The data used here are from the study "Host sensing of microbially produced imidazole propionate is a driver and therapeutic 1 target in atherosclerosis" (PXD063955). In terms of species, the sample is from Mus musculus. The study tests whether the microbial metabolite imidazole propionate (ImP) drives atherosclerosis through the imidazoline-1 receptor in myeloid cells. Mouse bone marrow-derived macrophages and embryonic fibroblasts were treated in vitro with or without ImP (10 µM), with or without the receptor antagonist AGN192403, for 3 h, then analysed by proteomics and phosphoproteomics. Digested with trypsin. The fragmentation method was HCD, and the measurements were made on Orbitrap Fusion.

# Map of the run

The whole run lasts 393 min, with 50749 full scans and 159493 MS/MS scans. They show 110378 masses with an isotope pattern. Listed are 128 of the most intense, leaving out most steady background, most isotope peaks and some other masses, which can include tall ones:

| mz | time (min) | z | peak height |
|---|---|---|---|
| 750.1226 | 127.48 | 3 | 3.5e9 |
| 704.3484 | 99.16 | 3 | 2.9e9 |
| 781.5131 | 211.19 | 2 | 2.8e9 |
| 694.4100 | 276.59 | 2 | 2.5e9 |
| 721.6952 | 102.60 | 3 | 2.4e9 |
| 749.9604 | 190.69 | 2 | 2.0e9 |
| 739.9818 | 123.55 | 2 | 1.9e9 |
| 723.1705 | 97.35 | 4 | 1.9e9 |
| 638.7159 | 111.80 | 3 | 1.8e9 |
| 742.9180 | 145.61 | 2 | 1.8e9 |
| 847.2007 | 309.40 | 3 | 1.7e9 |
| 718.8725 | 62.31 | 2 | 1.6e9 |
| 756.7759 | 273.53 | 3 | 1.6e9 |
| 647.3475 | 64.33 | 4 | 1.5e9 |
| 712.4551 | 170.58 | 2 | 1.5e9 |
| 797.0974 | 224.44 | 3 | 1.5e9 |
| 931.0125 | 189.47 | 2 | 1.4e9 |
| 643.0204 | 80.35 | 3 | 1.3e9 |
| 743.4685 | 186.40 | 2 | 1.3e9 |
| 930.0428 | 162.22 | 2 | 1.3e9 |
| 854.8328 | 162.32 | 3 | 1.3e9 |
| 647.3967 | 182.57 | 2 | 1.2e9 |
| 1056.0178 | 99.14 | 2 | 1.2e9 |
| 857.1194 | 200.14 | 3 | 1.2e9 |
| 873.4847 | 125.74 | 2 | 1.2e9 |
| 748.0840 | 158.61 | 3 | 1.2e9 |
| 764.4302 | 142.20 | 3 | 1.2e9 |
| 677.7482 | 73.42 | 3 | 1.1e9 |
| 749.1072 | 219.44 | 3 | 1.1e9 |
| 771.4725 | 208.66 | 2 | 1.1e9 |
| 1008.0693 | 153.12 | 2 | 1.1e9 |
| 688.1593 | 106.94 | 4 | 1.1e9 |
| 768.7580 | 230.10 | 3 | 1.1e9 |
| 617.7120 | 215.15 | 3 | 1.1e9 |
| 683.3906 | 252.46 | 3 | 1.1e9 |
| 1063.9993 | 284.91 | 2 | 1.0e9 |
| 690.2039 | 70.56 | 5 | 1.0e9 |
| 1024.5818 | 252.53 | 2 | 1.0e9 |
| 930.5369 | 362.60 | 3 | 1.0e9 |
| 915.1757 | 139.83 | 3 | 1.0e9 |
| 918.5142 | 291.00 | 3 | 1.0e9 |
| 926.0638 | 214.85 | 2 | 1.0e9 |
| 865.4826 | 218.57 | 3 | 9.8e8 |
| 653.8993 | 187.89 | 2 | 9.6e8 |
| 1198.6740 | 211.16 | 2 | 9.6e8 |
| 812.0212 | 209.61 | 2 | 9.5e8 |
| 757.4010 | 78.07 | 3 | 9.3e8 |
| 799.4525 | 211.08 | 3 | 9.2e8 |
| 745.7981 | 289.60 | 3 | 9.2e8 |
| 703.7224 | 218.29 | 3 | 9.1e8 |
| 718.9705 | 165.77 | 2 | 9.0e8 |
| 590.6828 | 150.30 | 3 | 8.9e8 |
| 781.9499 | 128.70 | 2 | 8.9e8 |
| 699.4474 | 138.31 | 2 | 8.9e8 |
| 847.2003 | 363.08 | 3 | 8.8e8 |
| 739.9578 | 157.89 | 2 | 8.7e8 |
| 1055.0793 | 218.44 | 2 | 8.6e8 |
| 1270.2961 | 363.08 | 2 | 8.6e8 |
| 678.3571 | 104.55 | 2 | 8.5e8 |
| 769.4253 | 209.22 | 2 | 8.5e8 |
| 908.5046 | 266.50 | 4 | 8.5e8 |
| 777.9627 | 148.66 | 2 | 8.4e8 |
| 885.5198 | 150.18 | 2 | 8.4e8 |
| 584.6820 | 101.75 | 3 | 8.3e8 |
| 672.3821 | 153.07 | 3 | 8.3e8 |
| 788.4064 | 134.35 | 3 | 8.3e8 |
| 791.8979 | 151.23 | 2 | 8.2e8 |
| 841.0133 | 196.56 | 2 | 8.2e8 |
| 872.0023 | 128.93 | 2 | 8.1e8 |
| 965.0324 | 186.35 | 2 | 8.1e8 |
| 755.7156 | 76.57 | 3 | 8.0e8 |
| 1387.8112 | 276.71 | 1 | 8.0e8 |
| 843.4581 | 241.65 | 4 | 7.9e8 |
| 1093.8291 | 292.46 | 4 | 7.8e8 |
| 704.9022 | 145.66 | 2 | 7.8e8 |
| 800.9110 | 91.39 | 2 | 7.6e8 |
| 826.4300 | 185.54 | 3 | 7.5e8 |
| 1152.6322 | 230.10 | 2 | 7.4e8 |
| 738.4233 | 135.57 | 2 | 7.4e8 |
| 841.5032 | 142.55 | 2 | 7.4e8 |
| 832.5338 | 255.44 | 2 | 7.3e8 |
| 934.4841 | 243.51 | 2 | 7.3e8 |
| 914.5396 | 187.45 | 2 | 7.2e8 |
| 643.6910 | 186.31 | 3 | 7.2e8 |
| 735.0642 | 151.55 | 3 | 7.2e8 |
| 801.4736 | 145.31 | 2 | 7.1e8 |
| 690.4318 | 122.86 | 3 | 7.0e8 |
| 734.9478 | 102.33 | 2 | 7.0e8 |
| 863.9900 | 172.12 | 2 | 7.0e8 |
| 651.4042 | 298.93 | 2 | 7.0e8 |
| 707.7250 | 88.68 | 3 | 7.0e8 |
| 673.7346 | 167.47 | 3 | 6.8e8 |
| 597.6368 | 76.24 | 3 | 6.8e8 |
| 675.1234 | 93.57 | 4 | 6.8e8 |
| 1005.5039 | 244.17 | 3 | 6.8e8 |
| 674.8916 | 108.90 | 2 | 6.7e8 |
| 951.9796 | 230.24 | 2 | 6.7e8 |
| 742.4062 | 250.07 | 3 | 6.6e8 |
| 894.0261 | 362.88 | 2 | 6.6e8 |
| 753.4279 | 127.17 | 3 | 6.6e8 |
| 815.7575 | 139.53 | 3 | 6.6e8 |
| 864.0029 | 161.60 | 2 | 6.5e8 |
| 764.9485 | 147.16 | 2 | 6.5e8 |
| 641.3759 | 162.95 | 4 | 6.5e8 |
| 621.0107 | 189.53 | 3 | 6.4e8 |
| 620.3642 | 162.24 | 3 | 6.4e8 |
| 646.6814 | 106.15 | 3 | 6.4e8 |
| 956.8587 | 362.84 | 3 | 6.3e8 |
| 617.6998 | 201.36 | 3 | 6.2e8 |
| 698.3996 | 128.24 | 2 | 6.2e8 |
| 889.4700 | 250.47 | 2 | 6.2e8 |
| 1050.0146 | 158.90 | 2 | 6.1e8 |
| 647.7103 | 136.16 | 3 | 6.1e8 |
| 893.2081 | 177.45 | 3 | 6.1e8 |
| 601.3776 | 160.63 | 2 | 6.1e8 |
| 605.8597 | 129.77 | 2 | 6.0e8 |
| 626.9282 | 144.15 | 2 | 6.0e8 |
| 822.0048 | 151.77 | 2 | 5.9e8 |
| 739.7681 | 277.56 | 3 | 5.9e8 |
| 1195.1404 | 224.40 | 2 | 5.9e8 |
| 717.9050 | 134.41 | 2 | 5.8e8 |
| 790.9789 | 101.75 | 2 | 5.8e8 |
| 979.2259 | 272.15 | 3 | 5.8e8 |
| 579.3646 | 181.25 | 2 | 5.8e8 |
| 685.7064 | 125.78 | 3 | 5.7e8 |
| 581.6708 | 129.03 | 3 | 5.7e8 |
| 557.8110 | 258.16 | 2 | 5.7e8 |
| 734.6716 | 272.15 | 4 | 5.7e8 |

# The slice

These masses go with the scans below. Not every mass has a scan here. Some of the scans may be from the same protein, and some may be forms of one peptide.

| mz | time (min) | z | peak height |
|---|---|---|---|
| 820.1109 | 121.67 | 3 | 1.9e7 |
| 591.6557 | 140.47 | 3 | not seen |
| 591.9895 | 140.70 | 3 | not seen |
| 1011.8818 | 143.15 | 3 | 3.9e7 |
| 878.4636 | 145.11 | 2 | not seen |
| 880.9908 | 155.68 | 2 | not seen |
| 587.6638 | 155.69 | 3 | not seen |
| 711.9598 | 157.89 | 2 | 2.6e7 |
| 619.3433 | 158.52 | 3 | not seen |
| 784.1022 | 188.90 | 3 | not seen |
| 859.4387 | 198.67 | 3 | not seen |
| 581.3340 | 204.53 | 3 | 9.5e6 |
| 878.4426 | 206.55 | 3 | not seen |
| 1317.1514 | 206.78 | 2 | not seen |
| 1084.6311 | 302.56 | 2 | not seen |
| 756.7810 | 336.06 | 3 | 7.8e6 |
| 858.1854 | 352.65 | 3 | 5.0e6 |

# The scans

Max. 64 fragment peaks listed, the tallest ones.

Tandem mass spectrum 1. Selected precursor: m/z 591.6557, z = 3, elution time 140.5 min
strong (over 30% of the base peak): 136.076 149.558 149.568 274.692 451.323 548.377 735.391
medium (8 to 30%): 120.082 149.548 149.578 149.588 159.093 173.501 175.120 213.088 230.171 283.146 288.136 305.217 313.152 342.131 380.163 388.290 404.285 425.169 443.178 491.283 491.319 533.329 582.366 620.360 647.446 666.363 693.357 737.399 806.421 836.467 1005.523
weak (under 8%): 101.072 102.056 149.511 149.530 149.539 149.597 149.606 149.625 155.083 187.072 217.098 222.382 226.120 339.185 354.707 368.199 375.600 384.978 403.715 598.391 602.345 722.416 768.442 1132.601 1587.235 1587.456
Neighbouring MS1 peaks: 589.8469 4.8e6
Shortlist:
1) [TMTpro]-SVEDAQAWMK[TMTpro] | confident, 98%
Explained peaks: 451.32 is y1, 582.37 is y2, 768.44 is y3, 491.32 is b2, 620.36 is b3, 735.39 is b4, 806.42 is b5, 1005.52 is b7, 602.35 is b3-H2O, 101.07 is imm Q, 102.06 is imm E, 159.09 is imm W, 305.22 is tag ion

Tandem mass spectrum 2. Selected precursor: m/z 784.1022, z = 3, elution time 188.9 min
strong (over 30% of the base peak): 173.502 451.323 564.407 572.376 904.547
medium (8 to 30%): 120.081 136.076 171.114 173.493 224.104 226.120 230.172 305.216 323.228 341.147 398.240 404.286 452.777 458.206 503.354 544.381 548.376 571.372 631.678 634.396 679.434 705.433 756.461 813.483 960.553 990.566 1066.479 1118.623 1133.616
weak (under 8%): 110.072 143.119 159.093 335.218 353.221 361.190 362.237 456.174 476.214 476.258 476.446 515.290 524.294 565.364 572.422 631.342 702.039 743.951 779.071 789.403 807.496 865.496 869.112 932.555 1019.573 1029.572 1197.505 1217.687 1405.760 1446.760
Shortlist:
1) [TMTpro]-GPLPSGFSAVNDPQDIK[TMTpro] | confident, 99%
Explained peaks: 451.32 is y1, 564.41 is y2, 679.43 is y3, 807.50 is y4, 904.55 is y5, 452.78 is y5²⁺, 1019.57 is y6, 1133.62 is y7, 631.34 is y15³⁺, 362.24 is b1, 572.38 is b3, 756.46 is b5, 813.48 is b6, 960.55 is b7, 1118.62 is b9, 1217.69 is b10, 1446.76 is b12, 1029.57 is b8-H2O, 544.38 is a3, 932.56 is a7, 143.12 is internal AV-CO, 171.11 is internal AV, 226.12 is internal PQ, 341.15 is internal DPQ, 456.17 is internal DPQD, 476.21 is internal PSGFS, 120.08 is imm F, 305.22 is tag ion

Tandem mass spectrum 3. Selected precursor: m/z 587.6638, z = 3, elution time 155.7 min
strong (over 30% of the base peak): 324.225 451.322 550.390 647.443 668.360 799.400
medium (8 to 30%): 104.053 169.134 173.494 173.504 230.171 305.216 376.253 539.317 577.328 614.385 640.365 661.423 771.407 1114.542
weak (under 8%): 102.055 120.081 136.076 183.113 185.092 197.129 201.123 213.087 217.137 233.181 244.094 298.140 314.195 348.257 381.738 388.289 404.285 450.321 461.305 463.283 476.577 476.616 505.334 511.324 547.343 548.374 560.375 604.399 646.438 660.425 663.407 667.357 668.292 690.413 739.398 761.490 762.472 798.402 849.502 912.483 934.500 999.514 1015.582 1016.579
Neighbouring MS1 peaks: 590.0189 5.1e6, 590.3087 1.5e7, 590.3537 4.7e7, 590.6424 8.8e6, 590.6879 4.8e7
Shortlist:
1) [TMTpro]-AYEMLSDPVK[TMTpro] | confident, 99%
Explained peaks: 451.32 is y1, 550.39 is y2, 647.44 is y3, 324.23 is y3²⁺, 762.47 is y4, 381.74 is y4²⁺, 849.50 is y5, 376.25 is b1, 539.32 is b2, 668.36 is b3, 799.40 is b4, 912.48 is b5, 999.51 is b6, 1114.54 is b7, 348.26 is a1, 511.32 is a2, 640.37 is a3, 771.41 is a4, 169.13 is internal PV-CO, 183.11 is internal LS-H2O, 185.09 is internal DP-CO, 197.13 is internal PV, 201.12 is internal LS, 213.09 is internal DP, 102.06 is imm E, 104.05 is imm M, 136.08 is imm Y, 305.22 is tag ion

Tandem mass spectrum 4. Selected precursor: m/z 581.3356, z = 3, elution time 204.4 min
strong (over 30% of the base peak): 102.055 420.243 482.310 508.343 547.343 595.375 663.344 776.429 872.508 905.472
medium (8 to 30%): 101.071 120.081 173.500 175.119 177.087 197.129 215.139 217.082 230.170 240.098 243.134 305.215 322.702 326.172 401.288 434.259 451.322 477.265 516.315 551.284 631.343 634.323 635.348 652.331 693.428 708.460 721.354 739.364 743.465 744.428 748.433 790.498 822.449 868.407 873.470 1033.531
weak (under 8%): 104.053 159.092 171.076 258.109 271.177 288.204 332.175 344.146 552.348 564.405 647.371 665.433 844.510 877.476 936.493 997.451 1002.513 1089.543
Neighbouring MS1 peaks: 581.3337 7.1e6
Shortlist:
1) [TMTpro]-AGFLINPQDPIPR | probable, 90%
Explained peaks: 175.12 is y1, 482.31 is y4, 822.45 is y7, 936.49 is y8, 693.43 is b4, 552.35 is a3, 665.43 is a4, 101.07 is imm Q, 120.08 is imm F, 305.22 is tag ion

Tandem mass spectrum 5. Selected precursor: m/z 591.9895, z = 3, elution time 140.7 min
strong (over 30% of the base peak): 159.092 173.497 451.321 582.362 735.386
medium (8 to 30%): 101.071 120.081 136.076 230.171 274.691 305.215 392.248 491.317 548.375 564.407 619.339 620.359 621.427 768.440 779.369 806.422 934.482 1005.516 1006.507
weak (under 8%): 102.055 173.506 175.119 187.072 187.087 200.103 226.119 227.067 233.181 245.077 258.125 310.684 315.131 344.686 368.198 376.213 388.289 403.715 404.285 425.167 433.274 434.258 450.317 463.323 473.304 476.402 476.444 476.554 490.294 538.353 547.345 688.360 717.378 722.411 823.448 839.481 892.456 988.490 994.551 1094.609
Shortlist:
1) [TMTpro]-SVEDAQAWMK[TMTpro] as its M+1 isotope | confident, 99%
Explained peaks: 451.32 is y1, 582.36 is y2, 768.44 is y3, 839.48 is y4, 392.25 is b1, 491.32 is b2, 620.36 is b3, 735.39 is b4, 806.42 is b5, 934.48 is b6, 1005.52 is b7, 376.21 is y3-NH3²⁺, 473.30 is b2-H2O, 717.38 is b4-H2O, 988.49 is b7-NH3, 463.32 is a2, 187.07 is internal DA, 200.10 is internal AQ, 227.07 is internal ED-H2O, 245.08 is internal ED, 258.13 is internal AW, 315.13 is internal DAQ, 101.07 is imm Q, 102.06 is imm E, 159.09 is imm W, 305.22 is tag ion

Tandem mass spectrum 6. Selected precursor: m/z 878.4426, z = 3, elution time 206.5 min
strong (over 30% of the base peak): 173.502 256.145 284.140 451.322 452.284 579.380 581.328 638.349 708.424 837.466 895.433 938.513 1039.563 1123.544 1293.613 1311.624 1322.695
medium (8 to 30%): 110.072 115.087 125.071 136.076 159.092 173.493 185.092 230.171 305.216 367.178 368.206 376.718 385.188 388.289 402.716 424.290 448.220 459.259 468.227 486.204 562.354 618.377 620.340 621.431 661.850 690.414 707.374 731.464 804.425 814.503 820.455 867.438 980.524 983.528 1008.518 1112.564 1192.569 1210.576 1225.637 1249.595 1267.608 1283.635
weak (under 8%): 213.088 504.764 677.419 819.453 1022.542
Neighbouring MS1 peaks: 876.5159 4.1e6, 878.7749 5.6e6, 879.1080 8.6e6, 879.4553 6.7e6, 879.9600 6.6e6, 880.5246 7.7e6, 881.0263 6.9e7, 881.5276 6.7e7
Shortlist:
1) [TMTpro]-FEGPC[Carbamidomethyl]IDSTPWTTEEQK[TMTpro] | confident, 99%
Explained peaks: 451.32 is y1, 579.38 is y2, 708.42 is y3, 837.47 is y4, 938.51 is y5, 1039.56 is y6, 1225.64 is y7, 1322.70 is y8, 661.85 is y8²⁺, 452.28 is b1, 581.33 is b2, 638.35 is b3, 895.43 is b5, 1008.52 is b6, 1123.54 is b7, 1210.58 is b8, 1311.62 is b9, 562.35 is y2-NH3, 690.41 is y3-H2O, 819.45 is y4-H2O, 1022.54 is y6-NH3, 620.34 is b3-H2O, 1192.57 is b8-H2O, 1293.61 is b9-H2O, 424.29 is a1, 867.44 is a5, 980.52 is a6, 1283.64 is a9, 256.15 is internal PW-CO, 284.14 is internal PW, 367.18 is internal TPW-H2O, 385.19 is internal TPW, 486.20 is internal PC[Carbamidomethyl]ID, 159.09 is imm W, 305.22 is tag ion

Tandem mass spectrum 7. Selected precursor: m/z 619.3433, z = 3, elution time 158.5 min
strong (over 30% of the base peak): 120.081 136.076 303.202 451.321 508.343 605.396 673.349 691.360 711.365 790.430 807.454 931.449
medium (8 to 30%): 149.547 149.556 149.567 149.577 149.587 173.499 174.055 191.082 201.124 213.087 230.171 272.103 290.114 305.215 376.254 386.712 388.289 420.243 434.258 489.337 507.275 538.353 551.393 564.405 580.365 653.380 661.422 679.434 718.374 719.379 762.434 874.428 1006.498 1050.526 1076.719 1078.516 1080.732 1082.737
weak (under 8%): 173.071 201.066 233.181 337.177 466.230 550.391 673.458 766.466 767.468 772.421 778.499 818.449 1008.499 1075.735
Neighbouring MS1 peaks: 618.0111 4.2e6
Shortlist:
1) [TMTpro]-EYNYGFVVEK[TMTpro] | confident, 99%
Explained peaks: 451.32 is y1, 580.37 is y2, 679.43 is y3, 778.50 is y4, 434.26 is b1, 711.37 is b3, 874.43 is b4, 931.45 is b5, 1078.52 is b6, 661.42 is y3-H2O, 1050.53 is a6, 120.08 is imm F, 136.08 is imm Y, 305.22 is tag ion

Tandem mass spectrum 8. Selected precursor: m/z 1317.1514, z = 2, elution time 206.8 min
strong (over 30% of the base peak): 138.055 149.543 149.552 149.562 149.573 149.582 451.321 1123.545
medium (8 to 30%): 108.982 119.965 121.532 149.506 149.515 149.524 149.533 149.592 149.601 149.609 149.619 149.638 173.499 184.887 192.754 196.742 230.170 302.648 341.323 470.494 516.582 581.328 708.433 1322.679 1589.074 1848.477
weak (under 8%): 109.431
Same neutral mass as scan 6, at another charge and at about the same time. Recurring here: that scan's b2, b7 and y1.
Shortlist:
1) [TMTpro]-FEGPC[Carbamidomethyl]IDSTPWTTEEQK[TMTpro] | probable, 90%
Explained peaks: 451.32 is y1, 581.33 is b2, 1123.55 is b7

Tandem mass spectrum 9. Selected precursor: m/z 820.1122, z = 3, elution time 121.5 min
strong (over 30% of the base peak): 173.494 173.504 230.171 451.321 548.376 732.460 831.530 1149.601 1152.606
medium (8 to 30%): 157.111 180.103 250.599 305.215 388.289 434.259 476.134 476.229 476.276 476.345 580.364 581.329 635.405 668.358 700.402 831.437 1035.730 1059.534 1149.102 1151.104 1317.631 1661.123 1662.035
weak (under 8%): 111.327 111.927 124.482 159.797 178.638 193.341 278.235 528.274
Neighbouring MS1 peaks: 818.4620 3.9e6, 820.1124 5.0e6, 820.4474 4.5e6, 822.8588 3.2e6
Shortlist:
1) [TMTpro]-EFSYLDEEEK[TMTpro]EK[TMTpro] | confident, 99%
Explained peaks: 451.32 is y1, 580.36 is y2, 700.40 is y6²⁺, 434.26 is b1, 581.33 is b2, 668.36 is b3, 1059.53 is b6, 1317.63 is b8, 305.22 is tag ion

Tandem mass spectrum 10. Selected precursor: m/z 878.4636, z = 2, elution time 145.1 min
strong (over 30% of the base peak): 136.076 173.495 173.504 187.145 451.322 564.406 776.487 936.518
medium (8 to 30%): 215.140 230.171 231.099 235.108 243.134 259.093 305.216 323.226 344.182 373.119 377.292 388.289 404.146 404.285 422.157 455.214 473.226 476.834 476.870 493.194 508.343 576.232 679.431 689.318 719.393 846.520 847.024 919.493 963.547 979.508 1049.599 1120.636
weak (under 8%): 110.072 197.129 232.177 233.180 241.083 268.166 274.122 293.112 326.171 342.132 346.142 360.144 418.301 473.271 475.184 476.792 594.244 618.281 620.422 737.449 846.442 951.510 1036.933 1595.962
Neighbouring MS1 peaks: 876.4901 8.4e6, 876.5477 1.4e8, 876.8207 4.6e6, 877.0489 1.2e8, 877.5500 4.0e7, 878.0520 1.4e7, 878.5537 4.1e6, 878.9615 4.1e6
Shortlist:
1) TIEEYAIC[Carbamidomethyl]PDLK[TMTpro] | confident, 99%
Explained peaks: 451.32 is y1, 564.41 is y2, 679.43 is y3, 776.49 is y4, 936.52 is y5, 1049.60 is y6, 1120.64 is y7, 215.14 is b2, 344.18 is b3, 473.23 is b4, 919.49 is y5-NH3, 197.13 is b2-H2O, 326.17 is b3-H2O, 455.21 is b4-H2O, 618.28 is b5-H2O, 689.32 is b6-H2O, 187.15 is a2, 231.10 is internal EE-CO, 235.11 is internal YA, 241.08 is internal EE-H2O, 243.13 is internal IE, 259.09 is internal EE, 274.12 is internal IC[Carbamidomethyl], 293.11 is internal EY, 373.12 is internal C[Carbamidomethyl]PD, 404.15 is internal EEY-H2O, 422.16 is internal EEY, 493.19 is internal EEYA, 136.08 is imm Y, 305.22 is tag ion

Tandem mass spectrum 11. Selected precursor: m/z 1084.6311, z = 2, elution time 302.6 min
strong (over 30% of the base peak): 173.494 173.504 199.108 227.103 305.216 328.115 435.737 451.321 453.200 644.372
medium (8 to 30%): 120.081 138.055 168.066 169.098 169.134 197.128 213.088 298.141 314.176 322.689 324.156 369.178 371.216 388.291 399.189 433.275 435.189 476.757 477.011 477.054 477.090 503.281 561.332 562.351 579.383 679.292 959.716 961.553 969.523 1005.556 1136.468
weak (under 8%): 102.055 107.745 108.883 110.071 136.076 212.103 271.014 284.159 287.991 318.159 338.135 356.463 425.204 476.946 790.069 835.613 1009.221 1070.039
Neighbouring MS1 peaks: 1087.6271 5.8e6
Shortlist: none found

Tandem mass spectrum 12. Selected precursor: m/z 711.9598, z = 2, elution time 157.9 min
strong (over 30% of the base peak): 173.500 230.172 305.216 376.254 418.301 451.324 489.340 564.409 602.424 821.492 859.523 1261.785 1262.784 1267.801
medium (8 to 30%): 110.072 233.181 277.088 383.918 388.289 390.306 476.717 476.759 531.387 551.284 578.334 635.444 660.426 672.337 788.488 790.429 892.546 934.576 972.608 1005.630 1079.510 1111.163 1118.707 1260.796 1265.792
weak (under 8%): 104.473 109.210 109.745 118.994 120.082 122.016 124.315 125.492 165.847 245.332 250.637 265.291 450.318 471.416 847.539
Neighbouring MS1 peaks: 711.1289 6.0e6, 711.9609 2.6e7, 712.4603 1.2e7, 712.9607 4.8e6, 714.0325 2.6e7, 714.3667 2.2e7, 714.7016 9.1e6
Shortlist:
1) [TMTpro]-LLEQALK[TMTpro] | probable, 90%
Explained peaks: 451.32 is y1, 564.41 is y2, 635.44 is y3, 892.55 is y5, 1005.63 is y6, 418.30 is b1, 531.39 is b2, 660.43 is b3, 788.49 is b4, 859.52 is b5, 972.61 is b6, 390.31 is a1, 305.22 is tag ion

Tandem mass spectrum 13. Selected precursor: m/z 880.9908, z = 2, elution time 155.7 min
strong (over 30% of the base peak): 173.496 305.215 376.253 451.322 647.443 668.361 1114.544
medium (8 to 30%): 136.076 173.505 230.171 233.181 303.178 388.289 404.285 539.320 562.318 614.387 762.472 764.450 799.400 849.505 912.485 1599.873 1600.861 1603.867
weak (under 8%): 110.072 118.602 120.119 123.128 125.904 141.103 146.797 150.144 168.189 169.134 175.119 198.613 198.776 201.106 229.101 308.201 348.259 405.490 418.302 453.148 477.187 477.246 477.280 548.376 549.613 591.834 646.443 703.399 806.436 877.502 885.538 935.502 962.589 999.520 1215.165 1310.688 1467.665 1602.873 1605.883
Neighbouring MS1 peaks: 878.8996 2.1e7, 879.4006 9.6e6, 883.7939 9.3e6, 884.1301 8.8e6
The same neutral mass as scan 3, at another charge and at about the same time. The peaks in common include scan 3's b4, b5, b6, b7, y1, y3, y4 and y5.
Shortlist:
1) [TMTpro]-AYEMLSDPVK[TMTpro] | confident, 99%
Explained peaks: 451.32 is y1, 647.44 is y3, 762.47 is y4, 849.51 is y5, 962.59 is y6, 376.25 is b1, 539.32 is b2, 668.36 is b3, 799.40 is b4, 912.49 is b5, 999.52 is b6, 1114.54 is b7, 348.26 is a1, 136.08 is imm Y, 305.22 is tag ion

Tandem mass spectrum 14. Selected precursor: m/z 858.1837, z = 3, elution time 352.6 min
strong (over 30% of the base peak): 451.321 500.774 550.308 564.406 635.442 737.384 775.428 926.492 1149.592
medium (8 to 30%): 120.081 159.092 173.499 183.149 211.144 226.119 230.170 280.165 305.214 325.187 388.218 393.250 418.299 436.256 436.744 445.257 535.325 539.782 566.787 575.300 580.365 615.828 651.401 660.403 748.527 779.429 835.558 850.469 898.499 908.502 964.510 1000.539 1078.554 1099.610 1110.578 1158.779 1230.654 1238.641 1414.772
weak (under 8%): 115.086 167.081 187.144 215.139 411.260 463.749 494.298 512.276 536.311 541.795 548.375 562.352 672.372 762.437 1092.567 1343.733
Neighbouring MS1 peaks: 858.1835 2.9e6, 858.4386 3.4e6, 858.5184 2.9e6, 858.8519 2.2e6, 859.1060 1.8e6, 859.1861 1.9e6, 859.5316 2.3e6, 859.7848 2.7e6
Shortlist:
1) [TMTpro]-INQDPQVMLAPLISIALK[TMTpro] | confident, 99%
Explained peaks: 451.32 is y1, 564.41 is y2, 635.44 is y3, 748.53 is y4, 835.56 is y5, 1158.78 is y8, 418.30 is b1, 660.40 is b3, 775.43 is b4, 1000.54 is b6, 1099.61 is b7, 1230.65 is b8, 1343.73 is b9, 1414.77 is b10, 325.19 is internal PQV, 411.26 is internal PLIS, 305.21 is tag ion
Probably co-isolated: [TMTpro]-MVSDINNAWGC[Carbamidomethyl]LEQAEK[TMTpro] [z=3] - 535.33 is b2, 580.37 is y2, 651.40 is y3, 737.38 is b4, 850.47 is b5, 908.50 is y5, 964.51 is b6, 1078.55 is b7, 1149.59 is b8, 1238.64 is y8

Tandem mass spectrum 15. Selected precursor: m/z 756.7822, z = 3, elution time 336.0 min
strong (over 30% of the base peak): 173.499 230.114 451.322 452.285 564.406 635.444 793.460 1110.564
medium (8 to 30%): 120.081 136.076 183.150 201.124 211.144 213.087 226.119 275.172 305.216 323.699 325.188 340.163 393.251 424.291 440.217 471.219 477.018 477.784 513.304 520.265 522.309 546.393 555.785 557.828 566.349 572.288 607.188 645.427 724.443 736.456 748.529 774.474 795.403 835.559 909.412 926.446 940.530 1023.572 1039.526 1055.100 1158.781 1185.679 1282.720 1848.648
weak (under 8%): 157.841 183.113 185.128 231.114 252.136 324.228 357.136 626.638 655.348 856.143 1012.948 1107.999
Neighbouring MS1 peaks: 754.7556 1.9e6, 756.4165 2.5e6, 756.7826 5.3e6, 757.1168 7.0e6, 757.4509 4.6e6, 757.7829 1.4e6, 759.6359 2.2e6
Against scan 14, this peptide measures about 304.20 Da lighter. The peaks in common include that scan's y1, y2, y3, y4, y5 and y8. Moved by the same mass: scan 14's b4 to 471.22, b7 to 795.40, b8 to 926.45, b9 to 1039.53, b10 to 1110.56.
Shortlist:
1) INQDPQVMLAPLISIALK[TMTpro] | confident, 99%
Explained peaks: 451.32 is y1, 564.41 is y2, 635.44 is y3, 748.53 is y4, 835.56 is y5, 1158.78 is y8, 471.22 is b4, 795.40 is b7, 926.45 is b8, 1039.53 is b9, 1110.56 is b10, 546.39 is y2-H2O, 909.41 is b8-NH3, 324.23 is internal PLI, 325.19 is internal PQV, 440.22 is internal DPQV, 305.22 is tag ion

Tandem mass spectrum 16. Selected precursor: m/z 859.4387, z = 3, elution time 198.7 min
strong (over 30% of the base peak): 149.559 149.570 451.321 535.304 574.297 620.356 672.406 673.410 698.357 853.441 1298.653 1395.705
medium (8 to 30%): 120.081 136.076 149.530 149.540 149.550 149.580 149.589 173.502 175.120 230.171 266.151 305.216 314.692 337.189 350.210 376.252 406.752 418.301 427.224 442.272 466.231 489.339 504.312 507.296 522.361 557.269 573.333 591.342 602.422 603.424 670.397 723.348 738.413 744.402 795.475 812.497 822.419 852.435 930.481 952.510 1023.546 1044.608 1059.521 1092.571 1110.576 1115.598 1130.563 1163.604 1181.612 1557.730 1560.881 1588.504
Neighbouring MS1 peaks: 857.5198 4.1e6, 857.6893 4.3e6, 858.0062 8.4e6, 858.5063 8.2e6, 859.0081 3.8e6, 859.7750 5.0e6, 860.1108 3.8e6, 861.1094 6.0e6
Shortlist:
1) [TMTpro]-AQSFDVASAPPAAEWAVPQSSR | confident, 99%
Explained peaks: 175.12 is y1, 574.30 is y5, 337.19 is y6²⁺, 744.40 is y7, 930.48 is y8, 1059.52 is y9, 1130.56 is y10, 1298.65 is y12, 1395.71 is y13, 698.36 is y13²⁺, 376.25 is b1, 504.31 is b2, 591.34 is b3, 738.41 is b4, 853.44 is b5, 952.51 is b6, 1023.55 is b7, 1110.58 is b8, 1181.61 is b9, 557.27 is y5-NH3, 573.33 is b3-H2O, 1092.57 is b8-H2O, 1163.60 is b9-H2O, 266.15 is internal APP, 466.23 is internal PPAAE, 120.08 is imm F, 305.22 is tag ion

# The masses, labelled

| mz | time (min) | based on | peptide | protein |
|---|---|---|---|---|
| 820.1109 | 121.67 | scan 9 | [TMTpro]-EFSYLDEEEK[TMTpro]EK[TMTpro] | Dnajc2 |
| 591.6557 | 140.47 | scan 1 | [TMTpro]-SVEDAQAWMK[TMTpro] | Syne3 |
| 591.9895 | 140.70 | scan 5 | [TMTpro]-SVEDAQAWMK[TMTpro] as its M+1 isotope | Syne3 |
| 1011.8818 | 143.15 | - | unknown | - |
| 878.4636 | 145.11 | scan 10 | TIEEYAIC[Carbamidomethyl]PDLK[TMTpro] | Pgm1 |
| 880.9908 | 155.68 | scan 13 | [TMTpro]-AYEMLSDPVK[TMTpro] | Dnajc2 |
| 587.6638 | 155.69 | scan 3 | [TMTpro]-AYEMLSDPVK[TMTpro] | Dnajc2 |
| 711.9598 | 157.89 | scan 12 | [TMTpro]-LLEQALK[TMTpro] | Dnajc2 |
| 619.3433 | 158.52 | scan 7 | [TMTpro]-EYNYGFVVEK[TMTpro] | Mvb12a |
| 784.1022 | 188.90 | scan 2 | [TMTpro]-GPLPSGFSAVNDPQDIK[TMTpro] | Mvb12a |
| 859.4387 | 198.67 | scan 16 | [TMTpro]-AQSFDVASAPPAAEWAVPQSSR | Itsn1 |
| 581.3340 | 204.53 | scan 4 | [TMTpro]-AGFLINPQDPIPR | Syne3 |
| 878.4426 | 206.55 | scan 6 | [TMTpro]-FEGPC[Carbamidomethyl]IDSTPWTTEEQK[TMTpro] | Dnajc2 |
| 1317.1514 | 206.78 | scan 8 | [TMTpro]-FEGPC[Carbamidomethyl]IDSTPWTTEEQK[TMTpro] | Dnajc2 |
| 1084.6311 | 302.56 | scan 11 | unknown | - |
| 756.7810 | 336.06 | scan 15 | INQDPQVMLAPLISIALK[TMTpro] | Pgm1 |
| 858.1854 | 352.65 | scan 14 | [TMTpro]-INQDPQVMLAPLISIALK[TMTpro] | Pgm1 |

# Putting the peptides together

- Scans 1, 4 and 5: 2 peptides of Nesprin-3 (Syne3, Q4FZC9). These scans cover residues 12-21 and 775-787 of its 975 residues.
- Scans 2 and 7: 2 peptides of Multivesicular body subunit 12A (Mvb12a, Q78HU3). These scans cover residues 78-94 and 251-260 of its 271 residues.
- Scans 3, 6, 8, 9, 12 and 13: 4 peptides of DnaJ homolog subfamily C member 2 (Dnajc2, P54103). These scans cover residues 144-153, 226-237 and 544-567 of its 621 residues.
- Scans 10, 14 and 15: 2 peptides of Phosphoglucomutase-1 (Pgm1, Q9D0F9). These scans cover residues 153-164 and 528-545 of its 562 residues.